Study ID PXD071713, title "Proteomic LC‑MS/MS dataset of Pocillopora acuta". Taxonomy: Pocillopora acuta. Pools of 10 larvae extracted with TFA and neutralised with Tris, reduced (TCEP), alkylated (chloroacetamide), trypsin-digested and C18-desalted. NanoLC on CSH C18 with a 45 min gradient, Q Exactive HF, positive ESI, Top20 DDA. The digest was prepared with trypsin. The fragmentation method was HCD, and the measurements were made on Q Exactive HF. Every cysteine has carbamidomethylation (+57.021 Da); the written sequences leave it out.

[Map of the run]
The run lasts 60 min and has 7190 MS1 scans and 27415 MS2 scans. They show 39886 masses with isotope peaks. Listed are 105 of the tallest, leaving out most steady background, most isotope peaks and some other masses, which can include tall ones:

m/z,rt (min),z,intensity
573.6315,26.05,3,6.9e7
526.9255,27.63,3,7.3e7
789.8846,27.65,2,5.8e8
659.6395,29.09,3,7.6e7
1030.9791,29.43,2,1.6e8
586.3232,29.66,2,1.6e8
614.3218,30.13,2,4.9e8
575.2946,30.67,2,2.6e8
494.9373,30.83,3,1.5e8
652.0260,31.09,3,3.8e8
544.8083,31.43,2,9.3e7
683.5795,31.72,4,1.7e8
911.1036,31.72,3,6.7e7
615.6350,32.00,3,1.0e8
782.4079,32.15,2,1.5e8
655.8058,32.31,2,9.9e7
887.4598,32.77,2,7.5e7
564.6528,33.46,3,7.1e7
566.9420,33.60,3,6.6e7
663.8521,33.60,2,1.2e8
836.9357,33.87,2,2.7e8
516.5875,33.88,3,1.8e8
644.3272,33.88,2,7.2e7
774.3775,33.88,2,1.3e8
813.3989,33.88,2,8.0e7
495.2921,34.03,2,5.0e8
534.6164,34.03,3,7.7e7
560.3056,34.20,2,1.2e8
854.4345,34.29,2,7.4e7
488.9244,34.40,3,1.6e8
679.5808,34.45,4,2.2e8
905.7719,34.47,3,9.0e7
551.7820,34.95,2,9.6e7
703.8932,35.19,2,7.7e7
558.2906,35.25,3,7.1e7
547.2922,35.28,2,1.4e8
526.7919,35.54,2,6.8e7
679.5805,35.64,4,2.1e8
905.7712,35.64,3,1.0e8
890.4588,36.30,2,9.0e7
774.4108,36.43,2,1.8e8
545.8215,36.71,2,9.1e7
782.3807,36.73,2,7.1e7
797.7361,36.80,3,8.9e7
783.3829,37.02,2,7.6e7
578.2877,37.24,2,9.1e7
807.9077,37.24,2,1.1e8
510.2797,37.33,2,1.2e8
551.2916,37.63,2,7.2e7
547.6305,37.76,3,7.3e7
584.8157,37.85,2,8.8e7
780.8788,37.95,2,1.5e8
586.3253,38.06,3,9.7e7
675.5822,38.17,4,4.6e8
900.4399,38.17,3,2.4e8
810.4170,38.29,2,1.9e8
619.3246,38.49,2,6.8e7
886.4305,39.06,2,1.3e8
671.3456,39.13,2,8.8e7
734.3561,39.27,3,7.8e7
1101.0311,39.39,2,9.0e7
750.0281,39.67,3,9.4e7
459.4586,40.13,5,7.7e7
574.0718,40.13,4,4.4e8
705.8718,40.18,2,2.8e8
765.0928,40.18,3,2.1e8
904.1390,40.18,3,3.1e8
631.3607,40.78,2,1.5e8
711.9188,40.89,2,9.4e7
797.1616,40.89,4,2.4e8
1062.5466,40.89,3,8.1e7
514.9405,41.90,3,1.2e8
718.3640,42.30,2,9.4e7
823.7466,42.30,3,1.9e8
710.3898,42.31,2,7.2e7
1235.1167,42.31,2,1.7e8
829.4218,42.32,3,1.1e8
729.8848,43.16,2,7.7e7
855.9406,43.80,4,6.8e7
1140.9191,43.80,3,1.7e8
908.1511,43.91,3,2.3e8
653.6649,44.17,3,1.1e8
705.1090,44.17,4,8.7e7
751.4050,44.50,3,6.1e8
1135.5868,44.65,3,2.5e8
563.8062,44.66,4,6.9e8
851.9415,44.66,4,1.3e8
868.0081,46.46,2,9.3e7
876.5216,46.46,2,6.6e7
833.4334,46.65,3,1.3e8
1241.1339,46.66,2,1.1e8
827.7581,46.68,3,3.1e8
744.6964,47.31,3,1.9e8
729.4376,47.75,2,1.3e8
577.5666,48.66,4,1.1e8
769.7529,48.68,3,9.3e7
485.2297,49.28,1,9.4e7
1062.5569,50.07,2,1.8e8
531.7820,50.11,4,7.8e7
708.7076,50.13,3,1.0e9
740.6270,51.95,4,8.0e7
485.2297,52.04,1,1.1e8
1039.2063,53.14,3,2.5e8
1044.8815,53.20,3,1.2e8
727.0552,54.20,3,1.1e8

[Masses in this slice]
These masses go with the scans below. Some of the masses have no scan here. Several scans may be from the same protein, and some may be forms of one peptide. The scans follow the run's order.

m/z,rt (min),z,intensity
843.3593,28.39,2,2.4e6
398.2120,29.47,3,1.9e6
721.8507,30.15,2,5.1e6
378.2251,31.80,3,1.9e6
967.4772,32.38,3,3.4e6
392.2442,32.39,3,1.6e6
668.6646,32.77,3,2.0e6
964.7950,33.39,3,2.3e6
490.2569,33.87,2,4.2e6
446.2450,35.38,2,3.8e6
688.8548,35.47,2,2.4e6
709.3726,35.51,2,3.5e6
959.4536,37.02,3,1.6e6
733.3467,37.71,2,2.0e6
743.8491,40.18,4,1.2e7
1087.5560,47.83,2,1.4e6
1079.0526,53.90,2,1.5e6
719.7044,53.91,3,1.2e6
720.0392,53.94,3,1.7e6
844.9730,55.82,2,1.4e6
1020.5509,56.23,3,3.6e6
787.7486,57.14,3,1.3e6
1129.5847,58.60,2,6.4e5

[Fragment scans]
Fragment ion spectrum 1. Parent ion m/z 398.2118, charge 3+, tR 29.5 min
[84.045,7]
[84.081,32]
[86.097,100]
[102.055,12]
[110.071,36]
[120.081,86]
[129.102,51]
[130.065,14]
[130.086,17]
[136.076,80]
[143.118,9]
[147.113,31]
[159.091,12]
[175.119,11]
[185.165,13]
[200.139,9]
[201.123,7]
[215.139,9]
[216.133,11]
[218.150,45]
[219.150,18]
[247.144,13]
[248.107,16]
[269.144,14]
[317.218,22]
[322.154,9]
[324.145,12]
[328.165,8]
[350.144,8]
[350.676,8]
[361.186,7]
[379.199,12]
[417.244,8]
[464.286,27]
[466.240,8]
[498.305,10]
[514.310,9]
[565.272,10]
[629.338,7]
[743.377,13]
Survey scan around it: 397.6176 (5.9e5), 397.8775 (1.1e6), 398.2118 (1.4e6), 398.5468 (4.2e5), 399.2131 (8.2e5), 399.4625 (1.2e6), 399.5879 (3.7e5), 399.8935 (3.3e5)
Ions assigned:
84.081,imm(K-NH3)
120.081,imm(F)
129.102,y1-H2O
130.086,y1-NH3
136.076,imm(Y)
147.113,y1
159.091,imm(W)
200.139,y2-H2O
201.123,y2-NH3
216.133,b2
218.150,y2
219.150,int(FV-CO)
247.144,int(FV)
317.218,y3
361.186,b3-H2O
379.199,b3
464.286,y4
565.272,b4
Best match: SKYWYFVAK selected as M+1
Reliability: 0.99
Also possible: none in contention
From: 60S ribosomal protein L18a (pdam_00014008, A0A3M6V089, Pocillopora damicornis)

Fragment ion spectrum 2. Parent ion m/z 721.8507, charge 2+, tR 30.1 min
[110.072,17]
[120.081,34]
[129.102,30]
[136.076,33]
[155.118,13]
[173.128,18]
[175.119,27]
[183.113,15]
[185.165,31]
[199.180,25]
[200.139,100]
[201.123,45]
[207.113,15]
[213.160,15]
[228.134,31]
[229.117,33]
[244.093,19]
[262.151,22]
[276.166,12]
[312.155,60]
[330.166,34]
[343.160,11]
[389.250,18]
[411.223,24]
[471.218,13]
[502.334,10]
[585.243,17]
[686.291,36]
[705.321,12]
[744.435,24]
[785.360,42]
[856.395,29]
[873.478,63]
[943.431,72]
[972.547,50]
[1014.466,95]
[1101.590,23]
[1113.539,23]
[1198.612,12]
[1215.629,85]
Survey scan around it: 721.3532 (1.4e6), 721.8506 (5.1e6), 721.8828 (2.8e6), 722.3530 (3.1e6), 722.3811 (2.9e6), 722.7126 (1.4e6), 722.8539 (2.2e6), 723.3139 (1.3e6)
Ions assigned:
136.076,imm(Y)
175.119,y1
201.123,a2
229.117,b2
312.155,b3-H2O
330.166,b3
411.223,b4-H2O
585.243,y4
686.291,y5
785.360,y6
856.395,y7
943.431,y8
1014.466,y9
1113.539,y10
Best match: DLTVASAVTSCYR
Reliability: 0.99
Also possible: none in contention
From: 60S ribosomal protein L18a (pdam_00014008, A0A3M6V089, Pocillopora damicornis)
Likely interfering peptide: NINEVENQILTR, charge 2, m/z 721.88; its peaks: b2 228.134, y2 276.166, y3 389.250, b4 471.218, y4 502.334, y6 744.435, y7 873.478, y8 972.547, y9 1101.590, y10 1215.629

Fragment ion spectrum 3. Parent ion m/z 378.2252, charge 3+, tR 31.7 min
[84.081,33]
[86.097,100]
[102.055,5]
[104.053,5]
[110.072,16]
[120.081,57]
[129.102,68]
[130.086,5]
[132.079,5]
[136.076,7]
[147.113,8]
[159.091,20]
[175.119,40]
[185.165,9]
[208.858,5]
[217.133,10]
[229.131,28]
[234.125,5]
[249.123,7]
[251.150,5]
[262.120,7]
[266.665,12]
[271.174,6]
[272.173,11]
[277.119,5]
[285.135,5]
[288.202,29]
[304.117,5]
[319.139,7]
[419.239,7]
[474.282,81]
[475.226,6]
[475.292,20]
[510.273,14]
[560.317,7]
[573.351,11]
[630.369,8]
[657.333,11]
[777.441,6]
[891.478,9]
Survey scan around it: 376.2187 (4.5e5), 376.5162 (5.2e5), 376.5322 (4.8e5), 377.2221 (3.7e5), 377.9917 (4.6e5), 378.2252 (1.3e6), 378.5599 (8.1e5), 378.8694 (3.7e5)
Ions assigned:
84.081,imm(K-NH3)
86.097,imm(L/I)
120.081,imm(F)
159.091,imm(W)
175.119,y1
229.131,y3-NH3²⁺
234.125,int(NF-CO)
262.120,int(NF)
271.174,y2-NH3
288.202,y2
319.139,int(NFG)
474.282,y3
560.317,b5
573.351,y4
630.369,y5
777.441,y6
891.478,y7
Best match: IKNFGVWLR
Reliability: 0.99
Also possible: none in contention
From: 60S ribosomal protein L18a (pdam_00014008, A0A3M6V089, Pocillopora damicornis)

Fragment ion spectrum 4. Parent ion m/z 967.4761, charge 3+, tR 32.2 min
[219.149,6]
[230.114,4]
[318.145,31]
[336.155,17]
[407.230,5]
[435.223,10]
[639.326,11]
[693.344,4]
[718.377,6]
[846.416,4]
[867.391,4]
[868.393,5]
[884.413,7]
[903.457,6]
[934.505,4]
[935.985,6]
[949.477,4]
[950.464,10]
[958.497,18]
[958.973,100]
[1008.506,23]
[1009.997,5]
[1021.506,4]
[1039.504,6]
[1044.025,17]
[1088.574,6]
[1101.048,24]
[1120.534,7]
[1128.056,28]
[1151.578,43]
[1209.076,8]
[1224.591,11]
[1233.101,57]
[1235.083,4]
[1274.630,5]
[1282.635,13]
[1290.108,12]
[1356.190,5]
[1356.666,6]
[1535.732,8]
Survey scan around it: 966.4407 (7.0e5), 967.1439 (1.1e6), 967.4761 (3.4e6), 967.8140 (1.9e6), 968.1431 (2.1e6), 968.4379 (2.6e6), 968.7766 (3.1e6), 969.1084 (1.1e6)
Ions assigned:
318.145,b3-H2O
336.155,b3
435.223,b4
846.416,y14²⁺
884.413,b8
950.464,y16-NH3²⁺
958.973,y16²⁺
1008.506,y17²⁺
1021.506,b19-H2O²⁺
1044.025,y18²⁺
1101.048,y19²⁺
1151.578,y20²⁺
1224.591,y21-NH3²⁺
1233.101,y21²⁺
1282.635,y22²⁺
1535.732,y13
Best match: STFVYTNAVPQRPVLNSGQWSQYEK selected as M+1
Reliability: 0.90
Also possible: none in contention
From: DNA/RNA non-specific endonuclease domain-containing protein (pdam_00023131, A0A3M6T5Q3, Pocillopora damicornis)

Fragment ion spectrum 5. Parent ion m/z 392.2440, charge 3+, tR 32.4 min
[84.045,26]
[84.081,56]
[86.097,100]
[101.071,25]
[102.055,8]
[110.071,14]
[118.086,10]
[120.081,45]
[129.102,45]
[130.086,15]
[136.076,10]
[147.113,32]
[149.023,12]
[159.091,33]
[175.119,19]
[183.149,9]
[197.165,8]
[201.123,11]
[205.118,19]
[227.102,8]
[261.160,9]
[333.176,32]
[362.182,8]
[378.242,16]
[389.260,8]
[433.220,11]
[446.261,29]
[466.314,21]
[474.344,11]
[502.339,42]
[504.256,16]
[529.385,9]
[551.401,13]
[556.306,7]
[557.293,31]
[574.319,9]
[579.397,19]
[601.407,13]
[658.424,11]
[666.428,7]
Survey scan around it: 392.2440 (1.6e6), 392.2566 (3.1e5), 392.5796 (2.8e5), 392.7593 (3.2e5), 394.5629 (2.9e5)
Ions assigned:
84.045,imm(E-H2O)
84.081,imm(K-NH3)
86.097,imm(L/I)
101.071,imm(Q)
102.055,imm(E)
120.081,imm(F)
129.102,y1-H2O
130.086,y1-NH3
147.113,y1
261.160,int(LF)
333.176,y3
446.261,y4
474.344,a4
502.339,b4
556.306,y5-H2O
557.293,y5-NH3
574.319,y5
601.407,b5
Best match: KLFLVQLGEK
Reliability: 0.99
Also possible: none in contention
From: Cleavage and polyadenylation specificity factor subunit 5 (pdam_00018809, A0A3M6UCT8, Pocillopora damicornis)

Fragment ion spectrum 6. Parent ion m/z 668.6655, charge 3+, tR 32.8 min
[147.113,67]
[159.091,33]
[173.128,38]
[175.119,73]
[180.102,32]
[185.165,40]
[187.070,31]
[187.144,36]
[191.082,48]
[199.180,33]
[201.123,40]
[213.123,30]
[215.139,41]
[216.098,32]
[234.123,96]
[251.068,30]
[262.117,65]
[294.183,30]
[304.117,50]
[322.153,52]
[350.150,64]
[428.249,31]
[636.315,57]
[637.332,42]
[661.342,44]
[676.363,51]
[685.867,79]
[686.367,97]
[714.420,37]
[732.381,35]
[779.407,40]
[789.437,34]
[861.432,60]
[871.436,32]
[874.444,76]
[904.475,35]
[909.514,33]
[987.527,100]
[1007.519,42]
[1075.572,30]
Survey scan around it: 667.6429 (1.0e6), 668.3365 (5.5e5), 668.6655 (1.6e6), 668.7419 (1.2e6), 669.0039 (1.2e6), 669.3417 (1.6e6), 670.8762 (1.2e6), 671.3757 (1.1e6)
Ions assigned:
147.113,y1
234.123,a2
262.117,b2
294.183,y2
636.315,y5
637.332,y11²⁺
685.867,y12²⁺
686.367,y12²⁺ M+1
871.436,y16²⁺
Best match: NFAGNEPPVGLRDPMNFK selected as M+1
Reliability: 0.90
Also possible: none in contention
From: DNA/RNA non-specific endonuclease domain-containing protein (pdam_00023131, A0A3M6T5Q3, Pocillopora damicornis)

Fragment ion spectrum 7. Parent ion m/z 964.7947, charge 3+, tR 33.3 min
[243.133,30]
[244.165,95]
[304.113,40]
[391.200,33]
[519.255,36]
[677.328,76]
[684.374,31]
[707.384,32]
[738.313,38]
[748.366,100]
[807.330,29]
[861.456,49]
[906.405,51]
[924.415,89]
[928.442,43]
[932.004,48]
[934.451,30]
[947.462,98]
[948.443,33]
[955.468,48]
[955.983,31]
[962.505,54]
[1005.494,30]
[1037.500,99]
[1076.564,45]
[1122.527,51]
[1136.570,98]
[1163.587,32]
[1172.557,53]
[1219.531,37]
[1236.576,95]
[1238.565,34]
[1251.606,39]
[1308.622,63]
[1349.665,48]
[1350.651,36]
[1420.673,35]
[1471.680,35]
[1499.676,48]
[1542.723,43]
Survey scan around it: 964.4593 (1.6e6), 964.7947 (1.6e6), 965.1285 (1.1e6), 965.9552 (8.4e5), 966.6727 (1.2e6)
Ions assigned:
244.165,y2
391.200,y3
519.255,b11²⁺
677.328,y6
738.313,b8
748.366,y7
807.330,b9-H2O
861.456,y8
906.405,b10-H2O
924.415,b10
962.505,y9
1037.500,b11
1122.527,y10
1136.570,b12
1219.531,y11-NH3
1236.576,y11
1251.606,b13
1308.622,b14
1349.665,y12
1471.680,b15
1542.723,b16
Best match: AHGGSAQESVLVDGYALNCTIASQAM[Oxidation]PK selected as M+1
Reliability: 0.99
Also possible: none in contention
From: T-complex protein 1 subunit alpha (pdam_00013600, A0A3M6U269, Pocillopora damicornis)

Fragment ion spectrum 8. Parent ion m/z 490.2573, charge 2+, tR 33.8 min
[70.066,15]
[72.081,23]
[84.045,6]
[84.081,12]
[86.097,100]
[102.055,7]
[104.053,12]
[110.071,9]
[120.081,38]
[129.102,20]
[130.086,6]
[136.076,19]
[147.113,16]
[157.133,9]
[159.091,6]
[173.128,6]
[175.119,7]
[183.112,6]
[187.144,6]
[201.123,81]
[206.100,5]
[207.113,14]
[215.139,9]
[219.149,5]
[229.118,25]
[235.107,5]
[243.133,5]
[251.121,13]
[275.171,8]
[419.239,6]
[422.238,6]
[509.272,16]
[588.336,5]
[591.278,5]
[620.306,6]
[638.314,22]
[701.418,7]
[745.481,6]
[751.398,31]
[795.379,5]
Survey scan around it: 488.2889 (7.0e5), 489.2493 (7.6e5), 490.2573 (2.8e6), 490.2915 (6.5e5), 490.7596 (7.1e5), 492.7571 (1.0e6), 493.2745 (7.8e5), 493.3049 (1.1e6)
Ions assigned:
72.081,imm(V)
84.045,imm(E-H2O)
84.081,imm(K-NH3)
86.097,imm(L/I)
102.055,a1
129.102,y1-H2O
130.086,y1-NH3
136.076,imm(Y)
147.113,y1
201.123,a2
207.113,int(YA-CO)
215.139,int(LE-CO)
229.118,b2
235.107,int(YA)
243.133,int(LE)
509.272,y4
620.306,y5-H2O
638.314,y5
751.398,y6
Best match: EVLEQYAK
Reliability: 0.80
Also possible: other, 0.20
From: FERM domain-containing protein (pdam_00004786, A0A3M6U921, Pocillopora damicornis), if the peptide is right

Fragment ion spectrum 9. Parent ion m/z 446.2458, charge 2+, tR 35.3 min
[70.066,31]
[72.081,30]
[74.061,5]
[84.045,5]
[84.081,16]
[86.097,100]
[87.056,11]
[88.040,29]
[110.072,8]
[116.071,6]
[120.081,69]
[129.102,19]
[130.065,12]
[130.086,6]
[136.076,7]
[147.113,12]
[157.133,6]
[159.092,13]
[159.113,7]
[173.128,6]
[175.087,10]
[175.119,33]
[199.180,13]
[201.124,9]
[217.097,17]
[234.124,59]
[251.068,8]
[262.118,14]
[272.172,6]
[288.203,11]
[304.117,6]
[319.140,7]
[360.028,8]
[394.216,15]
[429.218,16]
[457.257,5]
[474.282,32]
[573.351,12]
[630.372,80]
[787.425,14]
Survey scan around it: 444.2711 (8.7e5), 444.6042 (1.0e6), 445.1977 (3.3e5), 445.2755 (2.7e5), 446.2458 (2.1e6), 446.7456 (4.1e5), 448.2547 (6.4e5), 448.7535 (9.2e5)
Against scan 3, the neutral mass is about 241.18 Da lighter. The peaks in common include that scan's y1, y2, y3, y4 and y5. Moved by the same mass: that scan's b5 to 319.140 (b3 here).
Ions assigned:
72.081,imm(V)
86.097,imm(L/I)
87.056,a1
120.081,imm(F)
159.092,imm(W)
175.119,y1
234.124,a2
262.118,b2
288.203,y2
319.140,b3
457.257,y3-NH3
474.282,y3
573.351,y4
630.372,y5
Best match: NFGVWLR
Reliability: 0.99
Also possible: none in contention
From: 60S ribosomal protein L18a (pdam_00014008, A0A3M6V089, Pocillopora damicornis)

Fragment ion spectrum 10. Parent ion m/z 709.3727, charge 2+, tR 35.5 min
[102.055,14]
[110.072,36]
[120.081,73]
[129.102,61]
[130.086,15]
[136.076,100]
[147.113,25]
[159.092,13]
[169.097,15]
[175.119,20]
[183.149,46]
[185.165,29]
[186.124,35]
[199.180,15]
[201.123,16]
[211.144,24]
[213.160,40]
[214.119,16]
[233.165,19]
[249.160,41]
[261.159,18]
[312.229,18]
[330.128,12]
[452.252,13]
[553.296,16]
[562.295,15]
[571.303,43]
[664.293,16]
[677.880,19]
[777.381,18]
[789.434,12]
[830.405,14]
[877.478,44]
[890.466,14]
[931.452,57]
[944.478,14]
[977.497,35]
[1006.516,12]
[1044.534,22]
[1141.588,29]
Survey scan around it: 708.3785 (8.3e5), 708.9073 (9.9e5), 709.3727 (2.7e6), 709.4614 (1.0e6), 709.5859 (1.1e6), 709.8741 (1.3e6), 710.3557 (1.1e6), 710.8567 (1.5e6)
Ions assigned:
120.081,imm(F)
129.102,y1-H2O
130.086,y1-NH3
136.076,imm(Y)
147.113,y1
183.149,int(PL-CO)
211.144,int(PL)
249.160,a2
452.252,y4
553.296,y5
562.295,y10-H2O²⁺
571.303,y10²⁺
830.405,y7
931.452,y8
1044.534,y9
1141.588,y10
Best match: LYPLTNYTFGTK
Reliability: 0.99
Also possible: none in contention
From: Cleavage and polyadenylation specificity factor subunit 5 (pdam_00018809, A0A3M6UCT8, Pocillopora damicornis)

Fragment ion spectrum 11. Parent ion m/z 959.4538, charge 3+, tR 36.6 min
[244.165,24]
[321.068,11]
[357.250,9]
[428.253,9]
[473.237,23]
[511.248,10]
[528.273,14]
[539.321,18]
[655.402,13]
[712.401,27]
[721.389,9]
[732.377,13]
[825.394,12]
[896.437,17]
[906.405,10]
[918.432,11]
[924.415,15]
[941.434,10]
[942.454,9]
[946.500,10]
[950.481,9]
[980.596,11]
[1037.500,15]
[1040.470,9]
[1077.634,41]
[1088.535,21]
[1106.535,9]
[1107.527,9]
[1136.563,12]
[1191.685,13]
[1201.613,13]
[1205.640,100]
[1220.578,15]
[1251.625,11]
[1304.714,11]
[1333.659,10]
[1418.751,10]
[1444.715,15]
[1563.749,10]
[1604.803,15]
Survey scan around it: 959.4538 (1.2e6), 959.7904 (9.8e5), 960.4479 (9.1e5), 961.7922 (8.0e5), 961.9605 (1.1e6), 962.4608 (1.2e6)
Ions assigned:
244.165,y2
732.377,y7
906.405,b10-H2O
924.415,b10
946.500,y9
1037.500,b11
1106.535,y10
1136.563,b12
1220.578,y11
1333.659,y12
Best match: AHGGSAQESVLVDGYALNCTIASQAMPK selected as M+1
Reliability: 0.90
Also possible: none in contention
From: T-complex protein 1 subunit alpha (pdam_00013600, A0A3M6U269, Pocillopora damicornis)

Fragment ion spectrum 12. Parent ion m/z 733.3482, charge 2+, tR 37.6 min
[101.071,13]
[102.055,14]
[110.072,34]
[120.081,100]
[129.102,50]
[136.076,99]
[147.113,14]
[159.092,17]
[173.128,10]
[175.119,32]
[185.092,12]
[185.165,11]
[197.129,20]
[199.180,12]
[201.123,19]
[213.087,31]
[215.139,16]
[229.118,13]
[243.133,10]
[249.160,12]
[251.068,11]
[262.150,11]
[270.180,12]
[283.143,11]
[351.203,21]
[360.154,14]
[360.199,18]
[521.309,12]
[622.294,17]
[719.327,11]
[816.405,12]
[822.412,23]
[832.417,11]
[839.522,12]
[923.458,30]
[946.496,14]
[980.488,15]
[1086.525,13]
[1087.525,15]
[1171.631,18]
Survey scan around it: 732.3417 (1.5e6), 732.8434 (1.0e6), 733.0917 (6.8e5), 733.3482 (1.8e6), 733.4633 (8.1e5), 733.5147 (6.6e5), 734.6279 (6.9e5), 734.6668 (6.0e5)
Ions assigned:
101.071,imm(Q)
102.055,a1
120.081,imm(F)
136.076,imm(Y)
173.128,int(SL-CO)
175.119,y1
201.123,int(SL)
213.087,b2-H2O
360.154,b3-H2O
360.199,y3
622.294,y5
822.412,y7
923.458,y8
1086.525,y9
1087.525,y9 M+1
Best match: ETFYTSLFDQGR selected as M+2
Reliability: 0.99
Also possible: none in contention
From: DNA/RNA non-specific endonuclease domain-containing protein (pdam_00023131, A0A3M6T5Q3, Pocillopora damicornis)

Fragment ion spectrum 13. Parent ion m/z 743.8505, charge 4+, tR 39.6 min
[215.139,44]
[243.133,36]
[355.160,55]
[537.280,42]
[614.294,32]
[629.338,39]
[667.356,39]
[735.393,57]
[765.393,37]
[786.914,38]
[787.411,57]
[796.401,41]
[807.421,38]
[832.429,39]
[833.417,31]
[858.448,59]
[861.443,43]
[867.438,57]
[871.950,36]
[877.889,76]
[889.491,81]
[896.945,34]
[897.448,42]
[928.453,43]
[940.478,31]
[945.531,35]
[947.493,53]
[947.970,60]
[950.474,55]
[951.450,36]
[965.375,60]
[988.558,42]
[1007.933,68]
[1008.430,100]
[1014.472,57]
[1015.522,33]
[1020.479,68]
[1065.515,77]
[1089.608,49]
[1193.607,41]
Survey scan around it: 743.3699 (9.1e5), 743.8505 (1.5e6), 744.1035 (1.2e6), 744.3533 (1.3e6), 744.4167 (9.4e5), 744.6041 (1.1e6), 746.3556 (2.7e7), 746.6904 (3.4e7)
Ions assigned:
537.280,y5
765.393,y7
832.429,y14²⁺
833.417,y21³⁺
896.945,y15²⁺
897.448,y15²⁺ M+1
928.453,y8
965.375,b9
1065.515,y9
1193.607,y10
Best match: AGDDDKDTFLTEDELIKHYDIFAGSR selected as M+1
Reliability: 0.90
Also possible: none in contention
From: EF-hand domain-containing protein (pdam_00000854, A0A3M6TVG3, Pocillopora damicornis)

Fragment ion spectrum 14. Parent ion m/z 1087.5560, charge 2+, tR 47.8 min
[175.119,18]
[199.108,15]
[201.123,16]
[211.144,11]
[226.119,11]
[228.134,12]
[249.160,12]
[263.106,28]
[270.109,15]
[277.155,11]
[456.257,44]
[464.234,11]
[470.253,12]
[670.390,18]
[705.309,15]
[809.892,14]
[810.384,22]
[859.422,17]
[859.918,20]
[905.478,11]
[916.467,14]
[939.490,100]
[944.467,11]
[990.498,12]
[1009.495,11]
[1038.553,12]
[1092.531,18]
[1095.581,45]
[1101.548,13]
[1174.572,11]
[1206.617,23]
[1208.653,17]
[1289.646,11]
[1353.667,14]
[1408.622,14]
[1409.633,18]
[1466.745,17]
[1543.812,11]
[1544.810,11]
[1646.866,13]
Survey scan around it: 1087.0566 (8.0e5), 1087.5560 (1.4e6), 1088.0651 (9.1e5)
Ions assigned:
249.160,a2
277.155,b2
464.234,y4
939.490,y17-H2O²⁺
1206.617,y11
1353.667,y12
1466.745,y13
Best match: LYTSQLLM[Oxidation]STLQEALTTDK selected as M+2
Reliability: 0.70
Also possible: LYTSQ[Deamidated]LLM[Oxidation]STLQEALTTDK selected as M+1, 0.10; other, 0.20
From: DNA/RNA non-specific endonuclease domain-containing protein (pdam_00023131, A0A3M6T5Q3, Pocillopora damicornis), if the peptide is right

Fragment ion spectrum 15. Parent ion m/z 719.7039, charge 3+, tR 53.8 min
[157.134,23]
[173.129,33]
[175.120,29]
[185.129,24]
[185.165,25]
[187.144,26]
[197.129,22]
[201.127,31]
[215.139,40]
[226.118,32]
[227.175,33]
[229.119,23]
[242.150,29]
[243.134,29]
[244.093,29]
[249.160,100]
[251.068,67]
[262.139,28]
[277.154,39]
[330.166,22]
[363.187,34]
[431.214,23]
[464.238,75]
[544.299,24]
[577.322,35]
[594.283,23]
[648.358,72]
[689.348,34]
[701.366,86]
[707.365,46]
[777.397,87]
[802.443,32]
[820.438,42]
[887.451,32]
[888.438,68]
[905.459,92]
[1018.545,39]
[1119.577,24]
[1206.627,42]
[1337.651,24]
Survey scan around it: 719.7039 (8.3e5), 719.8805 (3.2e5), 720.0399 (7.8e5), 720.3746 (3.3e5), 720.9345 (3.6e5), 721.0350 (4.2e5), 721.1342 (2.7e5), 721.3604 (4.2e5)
Ions assigned:
157.134,int(AL-CO)
185.129,int(AL)
187.144,int(TL-CO)
197.129,int(TL-H2O)
215.139,int(TL)
227.175,int(LL)
242.150,int(LQ)
243.134,int(Q[Deamidated]L)
249.160,a2
262.139,y2
277.154,b2
330.166,int(SQ[Deamidated]L)
363.187,y3
431.214,int(TSQ[Deamidated]L)
464.238,y4
577.322,y5
594.283,b5
648.358,y6
689.348,b6-H2O
707.365,b6
777.397,y7
802.443,b7-H2O
820.438,b7
887.451,y8-H2O
888.438,y8-NH3
905.459,y8
1018.545,y9
1119.577,y10
1206.627,y11
1337.651,y12
Best match: LYTSQ[Deamidated]LLMSTLQEALTTDK
Reliability: 0.95
Also possible: none in contention
From: DNA/RNA non-specific endonuclease domain-containing protein (pdam_00023131, A0A3M6T5Q3, Pocillopora damicornis)

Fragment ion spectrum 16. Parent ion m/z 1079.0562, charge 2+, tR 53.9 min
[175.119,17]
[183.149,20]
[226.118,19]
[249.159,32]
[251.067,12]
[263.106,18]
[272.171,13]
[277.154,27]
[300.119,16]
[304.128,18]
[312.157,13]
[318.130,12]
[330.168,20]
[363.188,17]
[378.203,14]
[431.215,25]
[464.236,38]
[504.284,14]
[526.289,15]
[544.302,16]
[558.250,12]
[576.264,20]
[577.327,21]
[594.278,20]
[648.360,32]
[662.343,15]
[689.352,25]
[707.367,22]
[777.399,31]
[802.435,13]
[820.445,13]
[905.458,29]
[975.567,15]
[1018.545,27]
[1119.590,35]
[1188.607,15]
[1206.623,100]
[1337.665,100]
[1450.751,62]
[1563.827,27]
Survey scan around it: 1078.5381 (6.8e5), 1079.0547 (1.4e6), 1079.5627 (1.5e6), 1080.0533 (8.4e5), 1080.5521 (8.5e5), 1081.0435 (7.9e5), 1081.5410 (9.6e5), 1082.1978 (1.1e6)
The same neutral mass as scan 15, in a different charge state and at about the same time. Recurring here: scan 15's y5, y6, y7, y8, y9, y10, y11 and y12.
Ions assigned:
249.159,a2
277.154,b2
300.119,int(TSQ[Deamidated]-H2O)
312.157,int(SQ[Deamidated]L-H2O)
318.130,int(TSQ[Deamidated])
330.168,int(SQ[Deamidated]L)
363.188,y3
378.203,b3
431.215,int(TSQ[Deamidated]L)
464.236,y4
576.264,b5-H2O
577.327,y5
594.278,b5
648.360,y6
689.352,b6-H2O
707.367,b6
777.399,y7
802.435,b7-H2O
820.445,b7
905.458,y8
1018.545,y9
1119.590,y10
1188.607,y11-H2O
1206.623,y11
1337.665,y12
1450.751,y13
1563.827,y14
Best match: LYTSQ[Deamidated]LLMSTLQEALTTDK
Reliability: 0.98
Also possible: none in contention
From: DNA/RNA non-specific endonuclease domain-containing protein (pdam_00023131, A0A3M6T5Q3, Pocillopora damicornis)

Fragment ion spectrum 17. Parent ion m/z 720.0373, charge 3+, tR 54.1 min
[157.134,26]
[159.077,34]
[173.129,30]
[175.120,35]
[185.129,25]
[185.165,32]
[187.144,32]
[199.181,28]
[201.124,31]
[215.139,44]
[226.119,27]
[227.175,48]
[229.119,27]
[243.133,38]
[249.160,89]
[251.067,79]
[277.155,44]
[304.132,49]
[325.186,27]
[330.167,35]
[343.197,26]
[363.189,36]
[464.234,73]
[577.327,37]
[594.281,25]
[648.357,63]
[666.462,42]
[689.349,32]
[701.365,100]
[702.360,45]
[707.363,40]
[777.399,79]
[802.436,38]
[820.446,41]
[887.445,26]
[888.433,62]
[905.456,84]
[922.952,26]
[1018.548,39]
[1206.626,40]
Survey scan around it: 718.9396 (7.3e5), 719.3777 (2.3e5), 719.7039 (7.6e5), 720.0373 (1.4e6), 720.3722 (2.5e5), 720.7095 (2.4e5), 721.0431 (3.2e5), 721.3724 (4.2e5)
Ions assigned:
157.134,int(AL-CO)
185.129,int(AL)
187.144,int(TL-CO)
199.181,int(LL-CO)
215.139,int(TL)
227.175,int(LL)
243.133,int(Q[Deamidated]L)
249.160,a2
277.155,b2
325.186,int(TLQ-H2O)
330.167,int(SQ[Deamidated]L)
343.197,int(TLQ)
363.189,y3
464.234,y4
577.327,y5
594.281,b5
648.357,y6
689.349,b6-H2O
707.363,b6
777.399,y7
802.436,b7-H2O
820.446,b7
887.445,y8-H2O
888.433,y8-NH3
905.456,y8
1018.548,y9
1206.626,y11
Best match: LYTSQ[Deamidated]LLMSTLQEALTTDK selected as M+1
Reliability: 0.90
Also possible: none in contention
From: DNA/RNA non-specific endonuclease domain-containing protein (pdam_00023131, A0A3M6T5Q3, Pocillopora damicornis)

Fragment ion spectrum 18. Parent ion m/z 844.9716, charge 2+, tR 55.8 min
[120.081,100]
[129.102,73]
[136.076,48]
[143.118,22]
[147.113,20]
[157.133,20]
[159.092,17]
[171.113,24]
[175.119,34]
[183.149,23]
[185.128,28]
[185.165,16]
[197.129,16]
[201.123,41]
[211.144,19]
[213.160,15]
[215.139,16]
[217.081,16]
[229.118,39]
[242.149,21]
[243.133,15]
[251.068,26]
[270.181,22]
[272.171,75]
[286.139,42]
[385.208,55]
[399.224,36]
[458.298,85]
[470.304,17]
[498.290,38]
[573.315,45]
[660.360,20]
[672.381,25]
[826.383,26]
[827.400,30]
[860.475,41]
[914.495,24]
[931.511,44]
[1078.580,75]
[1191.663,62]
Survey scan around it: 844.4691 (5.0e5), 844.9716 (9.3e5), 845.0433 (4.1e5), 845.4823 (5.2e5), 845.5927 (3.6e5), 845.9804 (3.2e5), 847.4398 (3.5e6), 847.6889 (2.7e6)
Ions assigned:
120.081,imm(F)
129.102,y1-H2O
143.118,int(LG-CO)
147.113,y1
171.113,int(LG)
185.165,int(VI-CO)
197.129,int(TL-H2O)
201.123,a2
213.160,int(VI)
215.139,int(TL)
229.118,b2
270.181,int(LGV)
286.139,int(DLG)
385.208,int(DLGV)
399.224,b4
458.298,y4
498.290,b5
660.360,y6
860.475,y8
931.511,y9
1078.580,y10
1191.663,y11
Best match: IDLGVIFASLSDPTLK
Reliability: 0.90
Also possible: none in contention
From: Fibrillin-1 (pdam_00014477, A0A3M6UYT4, Pocillopora damicornis)

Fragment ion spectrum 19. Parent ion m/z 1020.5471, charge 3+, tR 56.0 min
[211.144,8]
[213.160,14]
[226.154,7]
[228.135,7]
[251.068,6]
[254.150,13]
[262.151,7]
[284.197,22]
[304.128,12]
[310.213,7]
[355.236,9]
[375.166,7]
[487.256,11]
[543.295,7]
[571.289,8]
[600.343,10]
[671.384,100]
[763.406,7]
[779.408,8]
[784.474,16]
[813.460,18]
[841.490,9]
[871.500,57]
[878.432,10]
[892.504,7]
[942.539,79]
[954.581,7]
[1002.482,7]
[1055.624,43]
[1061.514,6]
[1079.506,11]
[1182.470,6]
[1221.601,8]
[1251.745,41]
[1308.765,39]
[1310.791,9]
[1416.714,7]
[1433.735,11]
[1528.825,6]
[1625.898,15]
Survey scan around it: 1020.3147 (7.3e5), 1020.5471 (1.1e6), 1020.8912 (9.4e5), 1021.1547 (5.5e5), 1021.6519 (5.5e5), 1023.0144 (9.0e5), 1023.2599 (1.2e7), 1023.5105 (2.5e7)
Ions assigned:
211.144,int(PL)
213.160,b2
254.150,int(GPV)
262.151,y2
284.197,b3
310.213,int(PVI)
355.236,b4
375.166,int(PGYG)
487.256,int(PLFE)
571.289,int(PGYGPV)
600.343,int(PLFEL)
671.384,y6
763.406,int(PLFELY)
784.474,y7
813.460,y16²⁺
841.490,b8
871.500,y8
942.539,y9
954.581,b9
1055.624,y10
1251.745,y12
1308.765,y13
1416.714,b13-NH3
1433.735,b13
1625.898,y16
Best match: LVAAPLFELYDNSPGYGPVIASLPQALSR selected as M+1
Reliability: 0.98
Also possible: none in contention
From: Cleavage and polyadenylation specificity factor subunit 5 (pdam_00018809, A0A3M6UCT8, Pocillopora damicornis)

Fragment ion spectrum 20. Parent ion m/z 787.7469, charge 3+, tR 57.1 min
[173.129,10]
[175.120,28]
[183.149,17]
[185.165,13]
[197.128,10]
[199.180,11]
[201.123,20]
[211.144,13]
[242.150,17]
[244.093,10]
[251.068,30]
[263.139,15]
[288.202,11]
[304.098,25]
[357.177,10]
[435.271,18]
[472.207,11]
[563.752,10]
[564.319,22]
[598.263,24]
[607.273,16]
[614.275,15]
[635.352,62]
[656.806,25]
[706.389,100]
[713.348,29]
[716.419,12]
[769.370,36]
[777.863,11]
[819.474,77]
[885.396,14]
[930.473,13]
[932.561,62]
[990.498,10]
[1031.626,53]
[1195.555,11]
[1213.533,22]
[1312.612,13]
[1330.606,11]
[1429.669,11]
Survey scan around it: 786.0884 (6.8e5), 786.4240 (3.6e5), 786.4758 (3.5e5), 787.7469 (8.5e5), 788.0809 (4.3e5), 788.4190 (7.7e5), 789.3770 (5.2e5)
Ions assigned:
175.120,y1
242.150,b2
244.093,int(QD)
288.202,y2
357.177,b3
435.271,y3
472.207,int(DQEV)
564.319,y4
614.275,b5
635.352,y5
706.389,y6
713.348,b6
819.474,y7
885.396,b8
932.561,y8
1031.626,y9
1213.533,b12-H2O
1312.612,b13-H2O
1330.606,b13
1429.669,b14
Best match: LQDQEVGDGTTSVVILAAEFLR
Reliability: 0.99
Also possible: none in contention
From: T-complex protein 1 subunit alpha (pdam_00013600, A0A3M6U269, Pocillopora damicornis)

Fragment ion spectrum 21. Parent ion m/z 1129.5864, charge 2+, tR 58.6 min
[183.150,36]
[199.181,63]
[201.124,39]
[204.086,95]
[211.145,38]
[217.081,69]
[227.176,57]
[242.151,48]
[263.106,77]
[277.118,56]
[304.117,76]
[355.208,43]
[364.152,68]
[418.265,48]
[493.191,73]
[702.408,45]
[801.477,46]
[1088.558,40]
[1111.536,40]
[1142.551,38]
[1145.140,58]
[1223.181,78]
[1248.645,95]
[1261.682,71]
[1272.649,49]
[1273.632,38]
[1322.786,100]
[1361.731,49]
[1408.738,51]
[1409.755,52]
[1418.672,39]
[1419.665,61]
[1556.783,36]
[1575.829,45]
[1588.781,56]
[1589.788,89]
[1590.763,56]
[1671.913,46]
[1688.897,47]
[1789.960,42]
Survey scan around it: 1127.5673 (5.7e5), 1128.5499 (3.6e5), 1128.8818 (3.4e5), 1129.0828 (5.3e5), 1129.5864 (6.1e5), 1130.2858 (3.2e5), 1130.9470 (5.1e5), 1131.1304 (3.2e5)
Ions assigned:
199.181,a2
227.176,b2
418.265,y4
702.408,y7
801.477,y8
1261.682,y12
1408.738,y13
Best match: LIGQSSDFFSEMIVNAVTAVK selected as M+2
Reliability: 0.90
Also possible: none in contention
From: T-complex protein 1 subunit alpha (pdam_00013600, A0A3M6U269, Pocillopora damicornis)

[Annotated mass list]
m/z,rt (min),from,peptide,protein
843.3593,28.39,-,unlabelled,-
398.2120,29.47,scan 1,SKYWYFVAK selected as M+1,60S ribosomal protein L18a (A0A3M6V089)
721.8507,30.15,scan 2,DLTVASAVTSCYR,60S ribosomal protein L18a (A0A3M6V089)
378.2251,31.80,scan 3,IKNFGVWLR,60S ribosomal protein L18a (A0A3M6V089)
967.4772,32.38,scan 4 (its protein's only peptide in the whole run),STFVYTNAVPQRPVLNSGQWSQYEK selected as M+1,DNA/RNA non-specific endonuclease domain-containing protein (A0A3M6T5Q3) (rests on one peptide)
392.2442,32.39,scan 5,KLFLVQLGEK,Cleavage and polyadenylation specificity factor subunit 5 (A0A3M6UCT8)
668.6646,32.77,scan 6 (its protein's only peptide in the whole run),NFAGNEPPVGLRDPMNFK selected as M+1,DNA/RNA non-specific endonuclease domain-containing protein (A0A3M6T5Q3) (rests on one peptide)
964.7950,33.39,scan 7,AHGGSAQESVLVDGYALNCTIASQAM[Oxidation]PK selected as M+1,T-complex protein 1 subunit alpha (A0A3M6U269)
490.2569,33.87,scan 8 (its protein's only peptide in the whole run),EVLEQYAK (uncertain),"FERM domain-containing protein (A0A3M6U921), if the peptide is right (rests on one peptide)"
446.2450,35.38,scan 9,NFGVWLR,60S ribosomal protein L18a (A0A3M6V089)
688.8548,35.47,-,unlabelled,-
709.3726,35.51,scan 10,LYPLTNYTFGTK,Cleavage and polyadenylation specificity factor subunit 5 (A0A3M6UCT8)
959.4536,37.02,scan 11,AHGGSAQESVLVDGYALNCTIASQAMPK selected as M+1,T-complex protein 1 subunit alpha (A0A3M6U269)
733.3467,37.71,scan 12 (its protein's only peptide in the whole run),ETFYTSLFDQGR selected as M+2,DNA/RNA non-specific endonuclease domain-containing protein (A0A3M6T5Q3) (rests on one peptide)
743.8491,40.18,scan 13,AGDDDKDTFLTEDELIKHYDIFAGSR selected as M+1,EF-hand domain-containing protein (A0A3M6TVG3)
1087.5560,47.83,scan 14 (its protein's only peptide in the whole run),LYTSQLLM[Oxidation]STLQEALTTDK selected as M+2 (uncertain),"DNA/RNA non-specific endonuclease domain-containing protein (A0A3M6T5Q3), if the peptide is right (rests on one peptide)"
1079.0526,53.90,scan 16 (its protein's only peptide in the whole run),LYTSQ[Deamidated]LLMSTLQEALTTDK,DNA/RNA non-specific endonuclease domain-containing protein (A0A3M6T5Q3) (rests on one peptide)
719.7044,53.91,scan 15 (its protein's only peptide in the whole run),LYTSQ[Deamidated]LLMSTLQEALTTDK,DNA/RNA non-specific endonuclease domain-containing protein (A0A3M6T5Q3) (rests on one peptide)
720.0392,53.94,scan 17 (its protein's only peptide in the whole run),LYTSQ[Deamidated]LLMSTLQEALTTDK selected as M+1,DNA/RNA non-specific endonuclease domain-containing protein (A0A3M6T5Q3) (rests on one peptide)
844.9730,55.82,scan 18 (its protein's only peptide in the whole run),IDLGVIFASLSDPTLK,Fibrillin-1 (A0A3M6UYT4) (rests on one peptide)
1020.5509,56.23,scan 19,LVAAPLFELYDNSPGYGPVIASLPQALSR selected as M+1,Cleavage and polyadenylation specificity factor subunit 5 (A0A3M6UCT8)
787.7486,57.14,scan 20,LQDQEVGDGTTSVVILAAEFLR,T-complex protein 1 subunit alpha (A0A3M6U269)
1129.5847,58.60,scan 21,LIGQSSDFFSEMIVNAVTAVK selected as M+2,T-complex protein 1 subunit alpha (A0A3M6U269)

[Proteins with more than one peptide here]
- Scans 1, 2, 3 and 9: 4 peptides of 60S ribosomal protein L18a (pdam_00014008, A0A3M6V089, Pocillopora damicornis). These scans cover residues 42-50, 75-83 and 99-111 of its 176 residues.
- Scans 4, 6, 12, 15, 16 and 17: 4 peptides of DNA/RNA non-specific endonuclease domain-containing protein (pdam_00023131, A0A3M6T5Q3, Pocillopora damicornis). These scans cover residues 895-906, 1131-1148, 1242-1266 and 1358-1376 of its 1732 residues. Scan 14 may belong here too.
- Scans 5, 10 and 19: 3 peptides of Cleavage and polyadenylation specificity factor subunit 5 (pdam_00018809, A0A3M6UCT8, Pocillopora damicornis). These scans cover residues 98-109, 233-242 and 253-281 of its 281 residues.
- Scans 7, 11, 20 and 21: 3 peptides of T-complex protein 1 subunit alpha (pdam_00013600, A0A3M6U269, Pocillopora damicornis). These scans cover residues 87-108, 166-186 and 206-233 of its 558 residues.